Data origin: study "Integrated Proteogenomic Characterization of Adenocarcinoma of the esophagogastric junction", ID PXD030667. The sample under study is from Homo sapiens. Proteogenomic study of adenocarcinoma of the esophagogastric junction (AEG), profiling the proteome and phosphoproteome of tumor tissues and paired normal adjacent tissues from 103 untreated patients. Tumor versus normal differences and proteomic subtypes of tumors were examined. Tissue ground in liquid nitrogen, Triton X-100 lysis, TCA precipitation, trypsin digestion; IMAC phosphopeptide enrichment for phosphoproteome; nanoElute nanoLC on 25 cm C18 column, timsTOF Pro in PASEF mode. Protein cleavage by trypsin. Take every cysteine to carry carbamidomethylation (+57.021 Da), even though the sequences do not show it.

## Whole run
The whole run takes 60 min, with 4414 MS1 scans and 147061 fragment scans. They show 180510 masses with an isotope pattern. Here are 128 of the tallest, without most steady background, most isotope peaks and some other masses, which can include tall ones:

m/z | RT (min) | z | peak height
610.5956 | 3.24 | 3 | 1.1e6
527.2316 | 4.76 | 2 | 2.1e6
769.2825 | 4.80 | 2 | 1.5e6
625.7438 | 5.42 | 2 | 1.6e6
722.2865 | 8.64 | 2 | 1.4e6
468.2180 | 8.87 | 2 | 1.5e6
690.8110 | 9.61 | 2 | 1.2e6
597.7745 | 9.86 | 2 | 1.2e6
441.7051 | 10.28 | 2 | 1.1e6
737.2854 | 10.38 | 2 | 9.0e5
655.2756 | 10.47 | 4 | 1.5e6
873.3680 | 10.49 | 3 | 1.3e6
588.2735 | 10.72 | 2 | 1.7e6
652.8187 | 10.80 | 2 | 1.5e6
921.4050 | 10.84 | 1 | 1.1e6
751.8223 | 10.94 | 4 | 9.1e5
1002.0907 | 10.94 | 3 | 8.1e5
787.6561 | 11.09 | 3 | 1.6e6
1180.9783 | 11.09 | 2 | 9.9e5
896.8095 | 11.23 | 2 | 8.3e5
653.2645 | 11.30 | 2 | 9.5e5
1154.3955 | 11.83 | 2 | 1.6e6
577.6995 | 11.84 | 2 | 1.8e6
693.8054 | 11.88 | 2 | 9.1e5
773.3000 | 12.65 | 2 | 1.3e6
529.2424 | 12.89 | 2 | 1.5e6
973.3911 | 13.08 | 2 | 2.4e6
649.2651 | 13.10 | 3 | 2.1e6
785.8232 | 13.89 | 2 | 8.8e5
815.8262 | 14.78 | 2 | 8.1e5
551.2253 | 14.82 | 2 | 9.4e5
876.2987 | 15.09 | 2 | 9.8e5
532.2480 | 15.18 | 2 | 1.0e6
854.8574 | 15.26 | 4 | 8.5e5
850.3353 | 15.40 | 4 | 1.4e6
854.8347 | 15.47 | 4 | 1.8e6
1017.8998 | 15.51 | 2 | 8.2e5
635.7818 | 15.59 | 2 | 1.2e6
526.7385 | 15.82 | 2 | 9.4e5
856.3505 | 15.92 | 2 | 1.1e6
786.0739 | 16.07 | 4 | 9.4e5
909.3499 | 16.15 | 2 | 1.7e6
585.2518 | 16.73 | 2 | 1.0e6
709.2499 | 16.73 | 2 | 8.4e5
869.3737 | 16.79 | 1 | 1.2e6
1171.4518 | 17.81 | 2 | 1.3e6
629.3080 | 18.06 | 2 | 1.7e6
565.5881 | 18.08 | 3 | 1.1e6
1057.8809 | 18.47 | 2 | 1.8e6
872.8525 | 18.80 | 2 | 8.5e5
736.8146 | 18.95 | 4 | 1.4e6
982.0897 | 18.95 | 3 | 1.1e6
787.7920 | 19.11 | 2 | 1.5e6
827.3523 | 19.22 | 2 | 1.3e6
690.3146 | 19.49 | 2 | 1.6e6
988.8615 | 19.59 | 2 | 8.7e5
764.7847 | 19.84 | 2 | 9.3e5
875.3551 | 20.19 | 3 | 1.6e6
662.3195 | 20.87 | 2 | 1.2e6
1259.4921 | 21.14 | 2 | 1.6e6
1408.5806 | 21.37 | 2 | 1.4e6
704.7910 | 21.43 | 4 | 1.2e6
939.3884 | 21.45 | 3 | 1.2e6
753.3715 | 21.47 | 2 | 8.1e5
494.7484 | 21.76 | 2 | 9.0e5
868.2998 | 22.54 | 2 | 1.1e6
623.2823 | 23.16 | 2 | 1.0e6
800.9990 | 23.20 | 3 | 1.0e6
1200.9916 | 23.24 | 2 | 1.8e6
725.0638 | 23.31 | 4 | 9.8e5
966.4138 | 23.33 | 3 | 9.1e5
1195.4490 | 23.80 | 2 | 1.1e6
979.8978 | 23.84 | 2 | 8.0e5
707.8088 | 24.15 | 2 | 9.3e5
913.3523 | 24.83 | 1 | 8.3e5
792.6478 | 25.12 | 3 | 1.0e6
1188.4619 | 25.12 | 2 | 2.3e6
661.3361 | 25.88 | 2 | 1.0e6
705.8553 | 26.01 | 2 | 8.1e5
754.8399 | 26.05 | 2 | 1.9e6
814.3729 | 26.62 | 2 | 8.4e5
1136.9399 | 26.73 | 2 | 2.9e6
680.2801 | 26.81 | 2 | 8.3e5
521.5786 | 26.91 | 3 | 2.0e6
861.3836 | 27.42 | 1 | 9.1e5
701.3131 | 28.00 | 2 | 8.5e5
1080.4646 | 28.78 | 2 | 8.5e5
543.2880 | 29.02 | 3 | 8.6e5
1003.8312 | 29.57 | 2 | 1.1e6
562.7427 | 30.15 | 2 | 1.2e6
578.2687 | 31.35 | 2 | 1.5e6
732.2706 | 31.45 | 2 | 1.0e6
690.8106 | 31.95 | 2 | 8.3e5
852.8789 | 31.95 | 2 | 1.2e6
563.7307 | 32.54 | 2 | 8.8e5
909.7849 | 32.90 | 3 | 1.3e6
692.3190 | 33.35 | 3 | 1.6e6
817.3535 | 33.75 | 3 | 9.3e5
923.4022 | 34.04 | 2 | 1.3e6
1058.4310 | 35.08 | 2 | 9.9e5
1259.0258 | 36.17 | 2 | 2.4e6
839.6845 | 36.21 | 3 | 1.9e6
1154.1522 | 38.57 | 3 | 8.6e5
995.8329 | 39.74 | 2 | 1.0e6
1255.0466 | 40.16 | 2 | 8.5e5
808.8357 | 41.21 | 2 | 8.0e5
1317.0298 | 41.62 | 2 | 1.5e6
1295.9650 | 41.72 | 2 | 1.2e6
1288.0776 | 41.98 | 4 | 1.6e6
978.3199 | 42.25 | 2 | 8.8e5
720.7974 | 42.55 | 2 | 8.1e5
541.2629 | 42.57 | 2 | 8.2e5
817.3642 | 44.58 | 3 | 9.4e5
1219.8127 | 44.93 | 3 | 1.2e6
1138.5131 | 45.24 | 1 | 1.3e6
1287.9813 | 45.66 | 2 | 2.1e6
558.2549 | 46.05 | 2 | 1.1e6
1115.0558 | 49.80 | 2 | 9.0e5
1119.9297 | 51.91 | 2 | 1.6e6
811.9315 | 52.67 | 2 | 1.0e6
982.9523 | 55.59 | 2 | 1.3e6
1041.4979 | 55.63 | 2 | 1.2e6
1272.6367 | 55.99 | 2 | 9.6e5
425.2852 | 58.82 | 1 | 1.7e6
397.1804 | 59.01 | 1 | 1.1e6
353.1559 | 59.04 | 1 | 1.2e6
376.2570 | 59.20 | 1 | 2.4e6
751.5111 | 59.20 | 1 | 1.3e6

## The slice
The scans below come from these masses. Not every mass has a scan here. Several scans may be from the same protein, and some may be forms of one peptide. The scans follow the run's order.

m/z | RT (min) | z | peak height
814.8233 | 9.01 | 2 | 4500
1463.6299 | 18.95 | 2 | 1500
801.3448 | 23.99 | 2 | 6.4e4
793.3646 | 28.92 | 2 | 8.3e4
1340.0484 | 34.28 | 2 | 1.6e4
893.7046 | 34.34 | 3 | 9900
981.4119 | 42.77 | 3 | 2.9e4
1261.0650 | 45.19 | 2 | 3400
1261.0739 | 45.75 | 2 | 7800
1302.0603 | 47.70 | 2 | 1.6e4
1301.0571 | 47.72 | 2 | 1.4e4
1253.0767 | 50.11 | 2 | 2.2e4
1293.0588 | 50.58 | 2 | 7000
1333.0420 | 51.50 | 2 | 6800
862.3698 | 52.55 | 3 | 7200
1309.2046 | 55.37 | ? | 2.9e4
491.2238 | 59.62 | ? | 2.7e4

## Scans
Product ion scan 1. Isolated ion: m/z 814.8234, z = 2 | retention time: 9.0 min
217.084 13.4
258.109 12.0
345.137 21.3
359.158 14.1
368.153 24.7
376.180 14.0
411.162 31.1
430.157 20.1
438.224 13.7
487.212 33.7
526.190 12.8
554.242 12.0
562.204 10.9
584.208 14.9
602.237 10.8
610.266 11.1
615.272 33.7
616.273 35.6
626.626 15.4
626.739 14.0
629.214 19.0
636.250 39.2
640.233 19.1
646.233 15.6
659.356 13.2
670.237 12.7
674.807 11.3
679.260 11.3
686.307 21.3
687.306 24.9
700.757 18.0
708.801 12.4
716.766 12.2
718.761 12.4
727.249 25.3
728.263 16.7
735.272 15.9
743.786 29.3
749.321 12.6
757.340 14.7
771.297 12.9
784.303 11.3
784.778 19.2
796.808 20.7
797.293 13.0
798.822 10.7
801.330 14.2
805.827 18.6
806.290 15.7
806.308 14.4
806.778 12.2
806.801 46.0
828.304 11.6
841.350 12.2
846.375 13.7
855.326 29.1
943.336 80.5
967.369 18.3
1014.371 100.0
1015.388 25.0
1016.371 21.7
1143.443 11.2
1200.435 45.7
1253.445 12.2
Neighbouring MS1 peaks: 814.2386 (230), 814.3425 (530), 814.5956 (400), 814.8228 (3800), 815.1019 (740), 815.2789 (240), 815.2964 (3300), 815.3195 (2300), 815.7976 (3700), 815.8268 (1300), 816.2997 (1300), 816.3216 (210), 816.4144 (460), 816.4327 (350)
Potential peptides:
  AASEQQADTSGGDS(ph)PK (prob. 0.99)
Source protein: Forkhead box protein K1 (FOXK1, P85037)
Fragment annotation: 345.137 internal-SEQ; 359.158 b(4); 411.162 y(3); 487.212 b(5); 526.190 y(4); 615.272 b(6); 626.739 y(12)-H2O^2+; 640.233 y(6); 686.307 b(7); 735.272 y(14)-NH3^2+; 743.786 y(14)^2+; 784.303 b(8)-NH3; 801.330 b(8); 805.827 p-H2O^2+; 806.308 p-NH3^2+; 828.304 y(8); 943.336 y(9); 1014.371 y(10)

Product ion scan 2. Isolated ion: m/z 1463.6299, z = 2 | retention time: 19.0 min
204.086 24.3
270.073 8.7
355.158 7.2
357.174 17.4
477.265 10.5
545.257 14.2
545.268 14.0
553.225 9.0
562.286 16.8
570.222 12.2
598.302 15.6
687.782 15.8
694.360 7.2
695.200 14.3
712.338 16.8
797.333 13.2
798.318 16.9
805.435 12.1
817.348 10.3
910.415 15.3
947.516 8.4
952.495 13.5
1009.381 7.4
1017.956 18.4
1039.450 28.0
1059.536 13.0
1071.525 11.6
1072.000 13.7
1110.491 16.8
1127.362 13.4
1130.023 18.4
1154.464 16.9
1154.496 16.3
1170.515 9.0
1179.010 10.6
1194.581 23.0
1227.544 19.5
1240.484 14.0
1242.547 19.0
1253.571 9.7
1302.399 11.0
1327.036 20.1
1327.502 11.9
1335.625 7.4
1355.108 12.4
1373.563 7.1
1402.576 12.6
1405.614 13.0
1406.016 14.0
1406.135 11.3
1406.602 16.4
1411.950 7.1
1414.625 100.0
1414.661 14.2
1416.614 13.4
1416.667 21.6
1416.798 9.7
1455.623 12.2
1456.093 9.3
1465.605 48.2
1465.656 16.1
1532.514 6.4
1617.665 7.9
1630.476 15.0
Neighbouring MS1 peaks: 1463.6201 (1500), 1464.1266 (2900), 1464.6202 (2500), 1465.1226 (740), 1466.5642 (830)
Potential peptides: unassigned

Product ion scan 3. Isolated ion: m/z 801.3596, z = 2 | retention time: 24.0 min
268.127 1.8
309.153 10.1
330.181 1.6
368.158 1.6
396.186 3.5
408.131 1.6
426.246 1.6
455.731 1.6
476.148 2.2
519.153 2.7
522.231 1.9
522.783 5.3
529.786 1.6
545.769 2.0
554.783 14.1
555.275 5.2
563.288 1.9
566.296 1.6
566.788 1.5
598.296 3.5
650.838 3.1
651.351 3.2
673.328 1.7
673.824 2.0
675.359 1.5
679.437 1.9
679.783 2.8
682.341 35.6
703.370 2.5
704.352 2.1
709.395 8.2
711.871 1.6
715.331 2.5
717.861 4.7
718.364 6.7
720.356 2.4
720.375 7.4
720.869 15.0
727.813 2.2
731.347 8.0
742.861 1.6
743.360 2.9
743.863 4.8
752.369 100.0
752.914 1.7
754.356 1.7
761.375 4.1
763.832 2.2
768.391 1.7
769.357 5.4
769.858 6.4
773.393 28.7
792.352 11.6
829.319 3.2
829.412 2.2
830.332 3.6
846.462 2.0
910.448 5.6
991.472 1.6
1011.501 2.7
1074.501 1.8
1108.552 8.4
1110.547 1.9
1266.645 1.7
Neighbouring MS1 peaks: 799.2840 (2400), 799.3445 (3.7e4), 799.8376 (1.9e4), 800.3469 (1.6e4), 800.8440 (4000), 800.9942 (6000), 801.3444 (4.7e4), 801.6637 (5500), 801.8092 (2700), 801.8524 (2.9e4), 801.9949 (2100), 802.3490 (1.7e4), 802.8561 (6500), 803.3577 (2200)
Potential peptides:
  S(ph)APASPTHPGLM(ox)SPR (prob. 0.99)
Source protein: Forkhead box protein K1 (FOXK1, P85037)
Fragment annotation: 309.153 b(4)-H3PO4; 396.186 b(5)-H3PO4; 455.731 y(8)^2+; 476.148 b(5)-H2O; 522.783 y(10)-CH4SO^2+; 545.769 y(10)-H2O^2+; 554.783 y(10)^2+; 566.296 y(11)-CH4SO^2+; 598.296 y(11)^2+; 673.328 y(13)-H2O^2+; 673.824 y(13)-NH3^2+; 682.341 y(13)^2+; 709.395 y(7)-CH4SO; 717.861 y(14)^2+; 718.364 y(14)^2+ iso1; 731.347 b(8)-H3PO4; 752.369 p-H3PO4^2+; 769.357 p-CH4SO^2+; 769.858 p-CH4SO^2+ iso1; 773.393 y(7); 792.352 p-H2O^2+; 829.319 b(8); 910.448 y(8); 1011.501 y(9); 1108.552 y(10)

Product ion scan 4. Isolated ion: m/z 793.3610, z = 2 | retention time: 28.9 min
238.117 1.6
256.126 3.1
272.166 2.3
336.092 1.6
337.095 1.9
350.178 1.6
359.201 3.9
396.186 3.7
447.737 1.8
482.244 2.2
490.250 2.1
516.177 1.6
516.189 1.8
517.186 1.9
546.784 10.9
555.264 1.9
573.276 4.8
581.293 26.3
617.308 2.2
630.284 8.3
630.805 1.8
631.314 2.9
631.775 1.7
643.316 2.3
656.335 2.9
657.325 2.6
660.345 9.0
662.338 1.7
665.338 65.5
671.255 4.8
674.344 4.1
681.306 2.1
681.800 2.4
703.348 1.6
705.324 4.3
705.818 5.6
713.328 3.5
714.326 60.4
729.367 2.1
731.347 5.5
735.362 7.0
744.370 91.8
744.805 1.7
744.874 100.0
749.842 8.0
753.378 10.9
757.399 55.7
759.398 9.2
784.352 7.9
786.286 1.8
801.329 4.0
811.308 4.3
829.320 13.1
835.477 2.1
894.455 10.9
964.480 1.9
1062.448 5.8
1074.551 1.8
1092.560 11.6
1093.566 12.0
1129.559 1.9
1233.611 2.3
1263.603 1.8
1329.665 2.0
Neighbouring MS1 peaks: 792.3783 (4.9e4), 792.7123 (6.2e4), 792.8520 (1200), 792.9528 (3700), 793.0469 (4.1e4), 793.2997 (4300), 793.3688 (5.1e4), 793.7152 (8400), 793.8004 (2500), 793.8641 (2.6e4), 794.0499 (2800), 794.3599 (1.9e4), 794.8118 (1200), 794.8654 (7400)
Compared with scan 3, the neutral mass is about 16.00 Da lighter. Shared peaks include scan 3's b(8). Shifted by that mass, divided by the ion's charge: that scan's y(7) to 757.399, y(8) to 894.455, y(8)^2+ to 447.737, y(10) to 1092.560, y(10)^2+ to 546.784.
Potential peptides:
  SAPAS(ph)PTHPGLMSPR (prob. 0.99)
Source protein: Forkhead box protein K1 (FOXK1, P85037)
Fragment annotation: 238.117 b(3)-H2O; 256.126 b(3); 336.092 internal-PAS(ph); 359.201 y(3); 396.186 b(5)-H3PO4; 447.737 y(8)^2+; 490.250 y(4); 546.784 y(10)^2+; 581.293 y(11)-H3PO4^2+; 630.284 y(11)^2+; 643.316 y(6)-NH3; 657.325 b(14)-H3PO4^2+; 660.345 y(6); 665.338 y(13)-H3PO4^2+; 671.255 internal-PAS(ph)PTH; 705.324 y(13)-H2O^2+; 705.818 y(13)-NH3^2+; 714.326 y(13)^2+; 731.347 b(8)-H3PO4; 744.370 p-H3PO4^2+; 744.874 p-H3PO4^2+ iso1; 749.842 y(14)^2+; 757.399 y(7); 784.352 p-H2O^2+; 801.329 a(8); 811.308 b(8)-H2O; 829.320 b(8); 894.455 y(8); 1074.551 y(10)-H2O; 1092.560 y(10); 1093.566 y(10) iso1; 1129.559 b(12)-H3PO4; 1329.665 y(13)-H3PO4

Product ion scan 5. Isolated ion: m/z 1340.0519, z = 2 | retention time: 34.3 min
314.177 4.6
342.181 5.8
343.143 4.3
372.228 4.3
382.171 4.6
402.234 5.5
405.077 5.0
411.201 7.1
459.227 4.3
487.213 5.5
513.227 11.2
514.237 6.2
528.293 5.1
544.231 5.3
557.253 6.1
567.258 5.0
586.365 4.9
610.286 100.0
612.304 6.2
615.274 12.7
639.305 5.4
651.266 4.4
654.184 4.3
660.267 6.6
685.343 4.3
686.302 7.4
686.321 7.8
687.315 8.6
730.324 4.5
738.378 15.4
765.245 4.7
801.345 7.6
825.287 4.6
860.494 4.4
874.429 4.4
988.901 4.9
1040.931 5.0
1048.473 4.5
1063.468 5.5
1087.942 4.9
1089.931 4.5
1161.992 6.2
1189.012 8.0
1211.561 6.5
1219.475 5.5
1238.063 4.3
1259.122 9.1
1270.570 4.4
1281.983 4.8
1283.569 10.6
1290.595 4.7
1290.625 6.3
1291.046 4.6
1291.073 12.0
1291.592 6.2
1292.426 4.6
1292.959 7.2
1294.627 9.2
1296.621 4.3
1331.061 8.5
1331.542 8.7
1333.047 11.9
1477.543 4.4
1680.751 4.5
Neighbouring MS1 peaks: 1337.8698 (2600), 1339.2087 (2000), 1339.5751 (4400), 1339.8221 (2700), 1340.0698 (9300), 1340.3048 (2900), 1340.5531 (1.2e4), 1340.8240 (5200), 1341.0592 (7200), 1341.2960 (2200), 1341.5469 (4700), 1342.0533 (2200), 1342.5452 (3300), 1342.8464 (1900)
Relative to scan 1, this peptide measures about 1050.46 Da heavier. Recurring here: that scan's b(5), b(6), b(7) and b(8).
Potential peptides:
  AASEQQADTSGGDS(ph)PKDESKPPFSY (prob. 0.70)
  AASEQQADTS(ph)GGDSPKDESKPPFSY (prob. 0.10)
  AASEQQADT(ph)SGGDSPKDESKPPFSY (prob. 0.05)
The site of the modification is ambiguous.
Source protein: Forkhead box protein K1 (FOXK1, P85037)
Fragment annotation under the best match: 342.181 internal-PPF; 487.213 b(5); 513.227 y(4); 557.253 internal-PKDES; 610.286 y(5); 615.274 b(6); 686.302 b(7); 738.378 y(6); 801.345 b(8); 988.901 y(18)-NH3^2+; 1087.942 y(20)-H2O^2+; 1291.073 p-H3PO4^2+; 1294.627 y(11); 1331.061 p-H2O^2+; 1331.542 p-NH3^2+

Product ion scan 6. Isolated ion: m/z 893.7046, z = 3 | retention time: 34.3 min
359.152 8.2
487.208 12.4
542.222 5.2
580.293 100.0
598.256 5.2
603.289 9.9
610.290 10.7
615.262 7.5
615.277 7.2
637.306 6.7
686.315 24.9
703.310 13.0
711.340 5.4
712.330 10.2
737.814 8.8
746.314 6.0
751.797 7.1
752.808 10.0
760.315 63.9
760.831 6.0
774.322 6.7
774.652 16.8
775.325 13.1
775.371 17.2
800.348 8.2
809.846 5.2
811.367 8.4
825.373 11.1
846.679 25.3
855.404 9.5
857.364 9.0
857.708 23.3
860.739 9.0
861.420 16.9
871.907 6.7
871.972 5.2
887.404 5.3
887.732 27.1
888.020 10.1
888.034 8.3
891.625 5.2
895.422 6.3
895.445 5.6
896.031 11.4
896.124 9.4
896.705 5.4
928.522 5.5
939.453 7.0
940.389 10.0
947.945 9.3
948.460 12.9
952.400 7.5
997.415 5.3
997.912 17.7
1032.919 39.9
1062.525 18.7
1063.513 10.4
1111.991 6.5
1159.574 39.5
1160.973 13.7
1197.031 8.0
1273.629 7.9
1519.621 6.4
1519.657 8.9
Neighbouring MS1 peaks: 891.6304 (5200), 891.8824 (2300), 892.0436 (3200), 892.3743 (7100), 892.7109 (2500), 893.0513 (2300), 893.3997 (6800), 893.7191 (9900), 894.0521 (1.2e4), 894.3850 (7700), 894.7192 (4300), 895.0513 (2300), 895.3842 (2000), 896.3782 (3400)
Potential peptides:
  AASEQQADTSGGDS(ph)PKDESKPPFSY (prob. 0.30)
  AASEQQADTSGGDSPKDES(ph)KPPFSY (prob. 0.20)
The site of the modification is ambiguous.
Source protein: Forkhead box protein K1 (FOXK1, P85037), if the peptide is right
Fragment annotation under the best match: 359.152 b(4); 487.208 b(5); 598.256 b(6)-NH3; 610.290 y(5); 615.277 b(6); 686.315 b(7); 888.034 p-NH3^3+; 997.415 y(18)^2+; 1032.919 y(19)^2+; 1111.991 y(21)-H3PO4^2+; 1160.973 y(21)^2+

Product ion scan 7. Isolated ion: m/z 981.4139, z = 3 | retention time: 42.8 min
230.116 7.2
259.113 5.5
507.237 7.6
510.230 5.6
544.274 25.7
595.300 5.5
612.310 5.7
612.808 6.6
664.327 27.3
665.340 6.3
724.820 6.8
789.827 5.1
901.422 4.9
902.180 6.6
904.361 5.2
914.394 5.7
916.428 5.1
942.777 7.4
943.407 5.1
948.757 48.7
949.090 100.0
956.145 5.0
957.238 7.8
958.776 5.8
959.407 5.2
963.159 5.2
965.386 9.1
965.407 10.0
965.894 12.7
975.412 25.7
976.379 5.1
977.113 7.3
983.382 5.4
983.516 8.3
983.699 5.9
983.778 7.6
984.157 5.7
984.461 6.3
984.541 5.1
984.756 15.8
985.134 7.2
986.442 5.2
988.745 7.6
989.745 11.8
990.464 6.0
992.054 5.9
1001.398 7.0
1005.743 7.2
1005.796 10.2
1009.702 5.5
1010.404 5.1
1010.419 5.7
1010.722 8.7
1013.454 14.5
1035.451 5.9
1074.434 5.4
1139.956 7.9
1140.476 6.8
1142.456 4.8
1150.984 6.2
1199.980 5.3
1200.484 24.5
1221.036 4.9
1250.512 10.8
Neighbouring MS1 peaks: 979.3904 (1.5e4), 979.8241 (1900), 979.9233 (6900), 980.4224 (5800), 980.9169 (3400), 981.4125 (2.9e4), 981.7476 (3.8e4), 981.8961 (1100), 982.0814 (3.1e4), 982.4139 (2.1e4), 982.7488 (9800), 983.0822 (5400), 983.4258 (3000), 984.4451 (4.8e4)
Potential peptides:
  SGGLQTPECLS(ph)REGS(ph)PIPHDPEFGSK (prob. 0.60)
Source protein: Forkhead box protein K1 (FOXK1, P85037), if the peptide is right
Fragment annotation: 507.237 y(9)^2+; 544.274 b(6); 612.310 y(11)^2+; 612.808 y(11)^2+ iso1; 664.327 y(6); 914.394 y(23)^3+; 916.428 y(8); 948.757 p-H3PO4^3+; 949.090 p-H3PO4^3+ iso1; 965.386 b(17)^2+; 965.894 b(17)^2+ iso1; 975.412 p-H2O^3+; 1013.454 y(9); 1139.956 b(20)^2+; 1142.456 y(19)-H2O^2+; 1150.984 y(20)-H3PO4^2+; 1199.980 y(20)^2+; 1250.512 y(21)^2+

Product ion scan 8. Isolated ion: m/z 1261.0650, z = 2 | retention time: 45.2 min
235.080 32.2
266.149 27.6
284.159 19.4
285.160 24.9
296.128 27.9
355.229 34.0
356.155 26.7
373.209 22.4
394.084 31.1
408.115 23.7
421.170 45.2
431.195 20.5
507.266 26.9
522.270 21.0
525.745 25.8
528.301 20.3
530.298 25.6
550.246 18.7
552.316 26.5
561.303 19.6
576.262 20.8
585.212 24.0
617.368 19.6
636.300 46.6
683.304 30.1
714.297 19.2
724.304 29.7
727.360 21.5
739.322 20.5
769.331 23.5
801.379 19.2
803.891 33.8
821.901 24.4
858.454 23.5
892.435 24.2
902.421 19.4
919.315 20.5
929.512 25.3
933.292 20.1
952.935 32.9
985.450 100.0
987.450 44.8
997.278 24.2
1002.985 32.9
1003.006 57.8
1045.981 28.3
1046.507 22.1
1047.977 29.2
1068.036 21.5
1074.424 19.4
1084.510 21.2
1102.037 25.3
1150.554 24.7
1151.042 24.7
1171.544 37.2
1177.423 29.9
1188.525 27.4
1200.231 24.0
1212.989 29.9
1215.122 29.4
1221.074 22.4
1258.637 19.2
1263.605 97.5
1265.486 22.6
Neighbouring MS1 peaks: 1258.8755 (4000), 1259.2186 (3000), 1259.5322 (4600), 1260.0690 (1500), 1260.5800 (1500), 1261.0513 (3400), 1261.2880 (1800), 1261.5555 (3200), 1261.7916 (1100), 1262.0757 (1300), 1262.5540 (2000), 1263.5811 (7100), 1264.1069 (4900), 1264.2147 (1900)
Potential peptides:
  SM(ox)VSPVPSPTGT(ph)ISVPNSCPASPR (prob. 0.35)
  SM(ox)VSPVPS(ph)PTGTISVPNSCPASPR (prob. 0.25)
  SM(ox)VSPVPSPT(ph)GTISVPNSCPASPR (prob. 0.20)
  S(ph)M(ox)VSPVPSPTGTISVPNSCPASPR (prob. 0.05)
The site of the modification is ambiguous.
Source protein: Forkhead box protein K1 (FOXK1, P85037)
Fragment annotation under the best match: 421.170 b(4); 801.379 b(8); 952.935 y(18)^2+; 985.450 y(9); 1084.510 y(10); 1171.544 y(11)

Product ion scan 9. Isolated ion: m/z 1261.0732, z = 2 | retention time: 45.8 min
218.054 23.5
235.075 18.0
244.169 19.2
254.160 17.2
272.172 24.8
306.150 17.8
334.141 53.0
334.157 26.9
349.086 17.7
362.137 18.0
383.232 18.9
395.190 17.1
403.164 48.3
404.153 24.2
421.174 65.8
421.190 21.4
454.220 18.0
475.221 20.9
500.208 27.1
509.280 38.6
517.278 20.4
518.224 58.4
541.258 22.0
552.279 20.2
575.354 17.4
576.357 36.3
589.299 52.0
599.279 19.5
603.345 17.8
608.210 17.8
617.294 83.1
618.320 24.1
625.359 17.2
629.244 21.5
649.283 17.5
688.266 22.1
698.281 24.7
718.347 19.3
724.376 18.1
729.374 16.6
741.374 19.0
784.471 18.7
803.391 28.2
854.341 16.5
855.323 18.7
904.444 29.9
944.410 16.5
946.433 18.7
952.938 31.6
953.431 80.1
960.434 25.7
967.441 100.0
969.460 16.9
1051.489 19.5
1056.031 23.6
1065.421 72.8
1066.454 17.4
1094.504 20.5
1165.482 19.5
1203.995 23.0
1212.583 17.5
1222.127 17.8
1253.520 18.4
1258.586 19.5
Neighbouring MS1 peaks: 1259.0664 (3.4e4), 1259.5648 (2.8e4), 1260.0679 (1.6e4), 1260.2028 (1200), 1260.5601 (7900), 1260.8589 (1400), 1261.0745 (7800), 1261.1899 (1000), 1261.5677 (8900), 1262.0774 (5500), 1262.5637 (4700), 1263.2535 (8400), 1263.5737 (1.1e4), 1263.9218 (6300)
Potential peptides:
  SM(ox)VSPVPSPTGTISVPNSCPAS(ph)PR (prob. 0.90)
Source protein: Forkhead box protein K1 (FOXK1, P85037)
Fragment annotation: 235.075 b(2); 254.160 y(2)-H2O; 272.172 y(2); 306.150 a(3); 334.141 b(3); 403.164 b(4)-H2O; 421.174 b(4); 500.208 b(5)-H2O; 509.280 y(5)-H3PO4; 518.224 b(5); 541.258 internal-PSPTGT; 589.299 a(6); 599.279 b(6)-H2O; 617.294 b(6); 944.410 y(18)-NH3^2+; 952.938 y(18)^2+; 967.441 y(9)-H3PO4; 1065.421 y(9); 1094.504 y(21)^2+

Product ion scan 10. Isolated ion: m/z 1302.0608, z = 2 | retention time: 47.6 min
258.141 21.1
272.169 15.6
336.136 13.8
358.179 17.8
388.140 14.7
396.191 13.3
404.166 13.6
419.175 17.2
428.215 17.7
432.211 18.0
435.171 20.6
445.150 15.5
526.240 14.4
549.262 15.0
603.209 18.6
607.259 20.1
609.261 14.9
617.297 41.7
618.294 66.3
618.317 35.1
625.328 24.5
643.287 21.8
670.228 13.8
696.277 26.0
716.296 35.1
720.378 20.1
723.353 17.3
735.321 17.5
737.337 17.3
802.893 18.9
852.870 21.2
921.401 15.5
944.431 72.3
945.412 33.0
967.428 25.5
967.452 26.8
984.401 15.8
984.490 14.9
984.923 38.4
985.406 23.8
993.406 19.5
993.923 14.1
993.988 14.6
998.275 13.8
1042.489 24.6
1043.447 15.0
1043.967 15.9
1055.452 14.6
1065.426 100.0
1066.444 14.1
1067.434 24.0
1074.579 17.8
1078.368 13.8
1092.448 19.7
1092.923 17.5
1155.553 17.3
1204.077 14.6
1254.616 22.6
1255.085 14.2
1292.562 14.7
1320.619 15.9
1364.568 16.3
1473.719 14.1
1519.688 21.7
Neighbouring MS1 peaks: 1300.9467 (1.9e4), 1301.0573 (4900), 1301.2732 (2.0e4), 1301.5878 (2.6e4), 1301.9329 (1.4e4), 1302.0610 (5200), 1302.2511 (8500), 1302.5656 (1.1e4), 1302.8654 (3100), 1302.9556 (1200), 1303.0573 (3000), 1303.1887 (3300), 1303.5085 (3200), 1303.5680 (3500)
Potential peptides: unknown

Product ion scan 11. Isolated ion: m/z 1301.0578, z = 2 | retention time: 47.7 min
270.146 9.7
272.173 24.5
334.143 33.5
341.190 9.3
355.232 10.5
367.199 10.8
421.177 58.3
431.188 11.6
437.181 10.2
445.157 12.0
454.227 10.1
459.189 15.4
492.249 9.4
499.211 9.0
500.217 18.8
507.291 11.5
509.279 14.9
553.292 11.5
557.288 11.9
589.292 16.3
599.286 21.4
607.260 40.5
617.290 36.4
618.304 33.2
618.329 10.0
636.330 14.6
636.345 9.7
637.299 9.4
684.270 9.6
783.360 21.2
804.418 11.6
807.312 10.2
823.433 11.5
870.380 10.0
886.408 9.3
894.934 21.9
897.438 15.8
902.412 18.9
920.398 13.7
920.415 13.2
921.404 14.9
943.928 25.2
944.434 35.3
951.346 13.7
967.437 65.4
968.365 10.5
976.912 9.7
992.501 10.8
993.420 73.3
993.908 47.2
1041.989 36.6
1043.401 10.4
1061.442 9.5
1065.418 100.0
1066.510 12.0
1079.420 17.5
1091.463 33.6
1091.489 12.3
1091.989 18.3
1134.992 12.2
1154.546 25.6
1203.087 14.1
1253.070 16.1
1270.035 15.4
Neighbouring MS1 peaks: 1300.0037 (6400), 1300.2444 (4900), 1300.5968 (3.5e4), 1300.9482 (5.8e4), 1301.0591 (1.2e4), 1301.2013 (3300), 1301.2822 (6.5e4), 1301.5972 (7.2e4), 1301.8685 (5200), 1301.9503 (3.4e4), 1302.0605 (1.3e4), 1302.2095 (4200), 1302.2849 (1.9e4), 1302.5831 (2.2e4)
Against scan 9, this peptide measures about 79.97 Da heavier. Recurring here: scan 9's b(3), b(4), b(6), y(2) and y(9).
Potential peptides:
  SM(ox)VSPVPS(ph)PTGTISVPNSCPAS(ph)PR (prob. 0.60)
  SM(ox)VSPVPSPTGTIS(ph)VPNSCPAS(ph)PR (prob. 0.20)
  SM(ox)VSPVPSPTGT(ph)ISVPNSCPAS(ph)PR (prob. 0.10)
The site of the modification is ambiguous.
Source protein: Forkhead box protein K1 (FOXK1, P85037)
Fragment annotation under the best match: 270.146 b(3)-CH4SO; 272.173 y(2); 334.143 b(3); 341.190 y(3)-H3PO4; 421.177 b(4); 454.227 b(5)-CH4SO; 500.217 b(5)-H2O; 509.279 y(5)-H3PO4; 599.286 b(6)-H2O; 607.260 y(5); 617.290 b(6); 943.928 y(18)-H3PO4^2+; 944.434 y(18)-H3PO4^2+ iso1; 951.346 y(8)-NH3; 967.437 y(9)-H3PO4; 968.365 y(8); 1041.989 y(20)-H3PO4^2+; 1061.442 b(10)-H2O; 1065.418 y(9); 1066.510 y(10)-H3PO4

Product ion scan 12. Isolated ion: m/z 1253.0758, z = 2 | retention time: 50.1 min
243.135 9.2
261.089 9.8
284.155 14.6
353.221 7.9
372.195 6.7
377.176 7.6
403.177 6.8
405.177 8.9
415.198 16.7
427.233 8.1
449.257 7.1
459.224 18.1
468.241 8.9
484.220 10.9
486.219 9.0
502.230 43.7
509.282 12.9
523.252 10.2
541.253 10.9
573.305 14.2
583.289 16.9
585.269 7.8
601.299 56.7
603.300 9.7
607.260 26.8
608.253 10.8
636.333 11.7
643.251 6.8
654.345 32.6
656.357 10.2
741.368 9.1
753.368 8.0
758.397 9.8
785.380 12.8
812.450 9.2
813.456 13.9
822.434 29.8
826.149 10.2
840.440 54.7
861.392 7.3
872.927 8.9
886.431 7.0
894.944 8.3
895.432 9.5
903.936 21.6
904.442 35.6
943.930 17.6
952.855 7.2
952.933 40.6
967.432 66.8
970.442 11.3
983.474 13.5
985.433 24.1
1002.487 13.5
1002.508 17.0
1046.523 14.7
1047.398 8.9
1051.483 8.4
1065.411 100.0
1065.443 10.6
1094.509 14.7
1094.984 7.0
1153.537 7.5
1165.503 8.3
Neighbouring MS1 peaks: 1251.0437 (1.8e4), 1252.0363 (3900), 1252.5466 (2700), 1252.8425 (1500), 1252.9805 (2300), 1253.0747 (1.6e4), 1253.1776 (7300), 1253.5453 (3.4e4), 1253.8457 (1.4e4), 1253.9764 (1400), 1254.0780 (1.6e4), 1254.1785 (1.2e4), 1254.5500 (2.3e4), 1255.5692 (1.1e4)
Compared with scan 9, the neutral mass is about 15.99 Da lighter. Recurring here: that scan's y(9), y(18)^2+ and y(21)^2+. Moved by the same mass: scan 9's b(4) to 405.177, b(5) to 502.230, b(6) to 601.299.
Potential peptides:
  SMVSPVPSPTGTISVPNSCPAS(ph)PR (prob. 0.90)
Source protein: Forkhead box protein K1 (FOXK1, P85037)
Fragment annotation: 405.177 b(4); 415.198 internal-MVSP; 484.220 b(5)-H2O; 502.230 b(5); 509.282 y(5)-H3PO4; 573.305 a(6); 583.289 b(6)-H2O; 601.299 b(6); 607.260 y(5); 785.380 b(8); 903.936 y(18)-H3PO4^2+; 904.442 y(18)-H3PO4^2+ iso1; 943.930 y(18)-H2O^2+; 952.933 y(18)^2+; 967.432 y(9)-H3PO4; 983.474 b(10); 1047.398 y(9)-H2O; 1065.411 y(9); 1094.509 y(21)^2+; 1153.537 y(11)-H3PO4

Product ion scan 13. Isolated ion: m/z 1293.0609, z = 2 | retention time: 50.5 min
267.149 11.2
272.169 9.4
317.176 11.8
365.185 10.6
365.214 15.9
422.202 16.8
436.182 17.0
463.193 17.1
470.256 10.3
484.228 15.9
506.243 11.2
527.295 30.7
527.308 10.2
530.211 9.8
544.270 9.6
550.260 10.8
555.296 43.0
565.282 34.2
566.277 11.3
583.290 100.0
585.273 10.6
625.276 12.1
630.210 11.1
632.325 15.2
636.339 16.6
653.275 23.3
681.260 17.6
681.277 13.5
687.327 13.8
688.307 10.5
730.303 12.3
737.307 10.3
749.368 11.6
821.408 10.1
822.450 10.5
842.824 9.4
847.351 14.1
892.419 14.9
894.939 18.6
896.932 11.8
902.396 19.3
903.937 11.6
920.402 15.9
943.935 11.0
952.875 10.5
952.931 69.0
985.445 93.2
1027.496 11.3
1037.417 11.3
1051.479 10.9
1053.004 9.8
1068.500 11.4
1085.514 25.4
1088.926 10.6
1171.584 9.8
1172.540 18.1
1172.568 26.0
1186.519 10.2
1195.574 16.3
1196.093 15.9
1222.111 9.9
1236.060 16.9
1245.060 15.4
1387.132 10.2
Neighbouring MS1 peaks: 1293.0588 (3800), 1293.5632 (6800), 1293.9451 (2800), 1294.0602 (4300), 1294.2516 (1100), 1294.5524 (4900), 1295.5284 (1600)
Potential peptides:
  S(ph)MVSPVPS(ph)PTGTISVPNSCPASPR (prob. 0.25)
  SMVS(ph)PVPS(ph)PTGTISVPNSCPASPR (prob. 0.25)
  SMVS(ph)PVPSPTGTIS(ph)VPNSCPASPR (prob. 0.20)
  S(ph)MVSPVPSPTGTIS(ph)VPNSCPASPR (prob. 0.10)
The site of the modification is ambiguous.
Source protein: Forkhead box protein K1 (FOXK1, P85037), if the peptide is right
Fragment annotation under the best match: 272.169 y(2); 470.256 internal-PTGTI; 484.228 b(5)-H3PO4; 527.295 y(5); 583.290 b(6)-H3PO4; 653.275 a(6); 681.260 b(6); 687.327 y(6); 847.351 b(8)-H3PO4; 903.937 y(18)-H3PO4^2+; 943.935 y(18)-H2O^2+; 952.931 y(18)^2+; 985.445 y(9); 1085.514 y(21)-H2O^2+

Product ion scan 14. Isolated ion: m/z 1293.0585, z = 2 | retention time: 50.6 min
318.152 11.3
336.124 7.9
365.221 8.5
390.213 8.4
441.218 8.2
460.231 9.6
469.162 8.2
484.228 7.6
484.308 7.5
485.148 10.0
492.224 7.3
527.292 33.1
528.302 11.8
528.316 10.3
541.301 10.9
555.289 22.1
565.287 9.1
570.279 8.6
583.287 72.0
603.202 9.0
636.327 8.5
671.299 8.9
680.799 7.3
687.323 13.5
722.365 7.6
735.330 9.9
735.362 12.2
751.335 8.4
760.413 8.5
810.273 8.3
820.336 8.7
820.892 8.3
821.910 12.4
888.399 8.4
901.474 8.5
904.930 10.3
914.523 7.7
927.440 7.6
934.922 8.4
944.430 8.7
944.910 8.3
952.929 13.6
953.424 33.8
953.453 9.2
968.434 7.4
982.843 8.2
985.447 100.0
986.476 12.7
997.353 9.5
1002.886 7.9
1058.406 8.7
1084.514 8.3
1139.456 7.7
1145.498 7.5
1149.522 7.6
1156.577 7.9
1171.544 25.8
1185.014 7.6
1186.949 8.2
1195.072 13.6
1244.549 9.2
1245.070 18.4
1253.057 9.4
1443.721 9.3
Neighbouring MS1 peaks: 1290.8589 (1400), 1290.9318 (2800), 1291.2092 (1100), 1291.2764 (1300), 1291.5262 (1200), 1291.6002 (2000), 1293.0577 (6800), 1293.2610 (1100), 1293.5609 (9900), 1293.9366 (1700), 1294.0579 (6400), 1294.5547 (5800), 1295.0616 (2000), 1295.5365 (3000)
Potential peptides:
  SMVS(ph)PVPS(ph)PTGTISVPNSCPASPR (prob. 0.65)
  S(ph)MVSPVPS(ph)PTGTISVPNSCPASPR (prob. 0.10)
  SMVS(ph)PVPSPTGT(ph)ISVPNSCPASPR (prob. 0.05)
The site of the modification is ambiguous.
Source protein: Forkhead box protein K1 (FOXK1, P85037)
Fragment annotation under the best match: 318.152 b(3); 484.228 b(5)-H3PO4; 485.148 b(4); 527.292 y(5); 583.287 b(6)-H3PO4; 687.323 y(6); 820.892 y(16)^2+; 888.399 y(8); 944.430 y(18)-NH3^2+; 952.929 y(18)^2+; 968.434 y(9)-NH3; 985.447 y(9); 1084.514 y(10); 1171.544 y(11)

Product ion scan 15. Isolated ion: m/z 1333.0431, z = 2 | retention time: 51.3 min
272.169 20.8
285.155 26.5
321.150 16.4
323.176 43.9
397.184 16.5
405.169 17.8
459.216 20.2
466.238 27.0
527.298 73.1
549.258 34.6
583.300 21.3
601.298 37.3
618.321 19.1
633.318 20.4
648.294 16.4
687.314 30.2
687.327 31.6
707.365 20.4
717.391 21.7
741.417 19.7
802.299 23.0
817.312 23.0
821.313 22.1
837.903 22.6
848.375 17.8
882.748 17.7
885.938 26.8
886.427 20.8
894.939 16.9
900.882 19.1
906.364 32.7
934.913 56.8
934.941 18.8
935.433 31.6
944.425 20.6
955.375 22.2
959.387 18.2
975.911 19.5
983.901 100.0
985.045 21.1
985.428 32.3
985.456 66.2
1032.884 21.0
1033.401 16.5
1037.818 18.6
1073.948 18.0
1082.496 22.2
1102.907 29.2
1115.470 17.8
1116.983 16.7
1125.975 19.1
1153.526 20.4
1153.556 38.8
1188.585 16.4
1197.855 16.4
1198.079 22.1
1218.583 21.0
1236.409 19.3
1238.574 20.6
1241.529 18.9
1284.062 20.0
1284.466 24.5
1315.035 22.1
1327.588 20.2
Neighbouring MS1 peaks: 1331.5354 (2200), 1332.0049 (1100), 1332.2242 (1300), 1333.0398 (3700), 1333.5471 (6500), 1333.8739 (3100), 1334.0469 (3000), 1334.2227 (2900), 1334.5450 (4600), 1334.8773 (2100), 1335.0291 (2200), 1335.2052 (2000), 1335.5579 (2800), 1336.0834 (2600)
Potential peptides:
  SMVSPVPS(ph)PT(ph)GTIS(ph)VPNSCPASPR (prob. 0.20)
  SMVSPVPS(ph)PTGT(ph)IS(ph)VPNSCPASPR (prob. 0.15)
  S(ph)MVSPVPS(ph)PTGTIS(ph)VPNSCPASPR (prob. 0.05)
  SMVS(ph)PVPS(ph)PTGTIS(ph)VPNSCPASPR (prob. 0.05)
The site of the modification is ambiguous.
Source protein: Forkhead box protein K1 (FOXK1, P85037), if the peptide is right
Fragment annotation under the best match: 272.169 y(2); 527.298 y(5); 583.300 b(6)-H2O; 601.298 b(6); 687.327 y(6); 900.882 y(16)^2+; 983.901 y(18)-H3PO4^2+; 985.456 y(9); 1032.884 y(18)^2+; 1153.556 y(11)-H3PO4; 1284.062 p-H3PO4^2+

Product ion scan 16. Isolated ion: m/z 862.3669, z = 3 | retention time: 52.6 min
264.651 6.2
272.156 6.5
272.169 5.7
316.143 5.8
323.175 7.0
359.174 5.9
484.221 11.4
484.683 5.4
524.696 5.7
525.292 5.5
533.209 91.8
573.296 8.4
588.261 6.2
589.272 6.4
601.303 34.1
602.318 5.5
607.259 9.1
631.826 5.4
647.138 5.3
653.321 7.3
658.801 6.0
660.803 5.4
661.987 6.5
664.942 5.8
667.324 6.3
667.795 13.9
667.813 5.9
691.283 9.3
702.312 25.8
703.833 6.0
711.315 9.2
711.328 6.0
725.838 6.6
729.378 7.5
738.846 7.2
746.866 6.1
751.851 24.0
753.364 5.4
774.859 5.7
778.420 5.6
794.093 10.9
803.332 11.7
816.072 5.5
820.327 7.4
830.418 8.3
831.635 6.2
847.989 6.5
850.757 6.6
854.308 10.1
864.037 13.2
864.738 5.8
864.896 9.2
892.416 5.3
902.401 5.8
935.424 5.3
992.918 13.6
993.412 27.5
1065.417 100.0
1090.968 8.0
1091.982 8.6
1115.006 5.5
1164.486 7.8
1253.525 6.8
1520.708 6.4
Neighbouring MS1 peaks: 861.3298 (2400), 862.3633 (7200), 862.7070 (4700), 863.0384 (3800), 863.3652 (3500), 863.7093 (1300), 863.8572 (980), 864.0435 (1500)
Against scan 12, the neutral mass is about 79.94 Da heavier. Shared peaks include scan 12's b(6), y(5) and y(9). Moved by the same mass, divided by the ion's charge: that scan's y(18)^2+ to 992.918.
Potential peptides:
  SMVSPVPS(ph)PTGTISVPNSCPAS(ph)PR (prob. 0.50)
  SMVSPVPSPTGT(ph)ISVPNSCPAS(ph)PR (prob. 0.15)
  SMVSPVPSPTGTIS(ph)VPNSCPAS(ph)PR (prob. 0.10)
  SMVSPVPSPT(ph)GTISVPNSCPAS(ph)PR (prob. 0.05)
The site of the modification is ambiguous.
Source protein: Forkhead box protein K1 (FOXK1, P85037)
Fragment annotation under the best match: 272.169 y(2); 484.221 b(5)-H2O; 484.683 y(8)^2+; 524.696 y(9)-NH3^2+; 533.209 y(9)^2+; 601.303 b(6); 607.259 y(5); 854.308 y(7); 992.918 y(18)^2+; 993.412 y(18)^2+ iso1; 1065.417 y(9); 1090.968 y(20)^2+; 1164.486 y(10); 1520.708 b(15)

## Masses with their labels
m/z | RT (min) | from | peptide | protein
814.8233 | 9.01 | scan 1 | AASEQQADTSGGDS(ph)PK | FOXK1
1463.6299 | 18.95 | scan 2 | no label | -
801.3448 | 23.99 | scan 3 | S(ph)APASPTHPGLM(ox)SPR | FOXK1
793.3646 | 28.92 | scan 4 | SAPAS(ph)PTHPGLMSPR | FOXK1
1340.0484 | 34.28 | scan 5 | AASEQQADTSGGDS(ph)PKDESKPPFSY (site uncertain) | FOXK1
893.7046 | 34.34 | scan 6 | AASEQQADTSGGDS(ph)PKDESKPPFSY (only a guess) | FOXK1, if the peptide is right
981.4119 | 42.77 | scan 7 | SGGLQTPECLS(ph)REGS(ph)PIPHDPEFGSK (uncertain) | FOXK1, if the peptide is right
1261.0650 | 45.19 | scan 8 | SM(ox)VSPVPSPTGT(ph)ISVPNSCPASPR (site uncertain) | FOXK1
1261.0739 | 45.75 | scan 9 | SM(ox)VSPVPSPTGTISVPNSCPAS(ph)PR | FOXK1
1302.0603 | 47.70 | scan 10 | no label | -
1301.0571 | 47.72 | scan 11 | SM(ox)VSPVPS(ph)PTGTISVPNSCPAS(ph)PR (site uncertain) | FOXK1
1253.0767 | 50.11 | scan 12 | SMVSPVPSPTGTISVPNSCPAS(ph)PR | FOXK1
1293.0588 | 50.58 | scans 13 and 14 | SMVS(ph)PVPS(ph)PTGTISVPNSCPASPR (site uncertain) | FOXK1
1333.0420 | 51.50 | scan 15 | SMVSPVPS(ph)PT(ph)GTIS(ph)VPNSCPASPR (only a guess) | FOXK1, if the peptide is right
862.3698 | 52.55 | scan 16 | SMVSPVPS(ph)PTGTISVPNSCPAS(ph)PR (site uncertain) | FOXK1
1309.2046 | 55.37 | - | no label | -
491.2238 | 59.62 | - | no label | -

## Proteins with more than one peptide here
- Scans 1, 3, 4, 5, 8, 9, 11, 12, 14 and 16: 4 peptides of Forkhead box protein K1 (FOXK1, P85037). These scans cover residues 236-259, 286-310 and 416-430 of its 733 residues. Scans 6, 7, 13 and 15 may belong here too.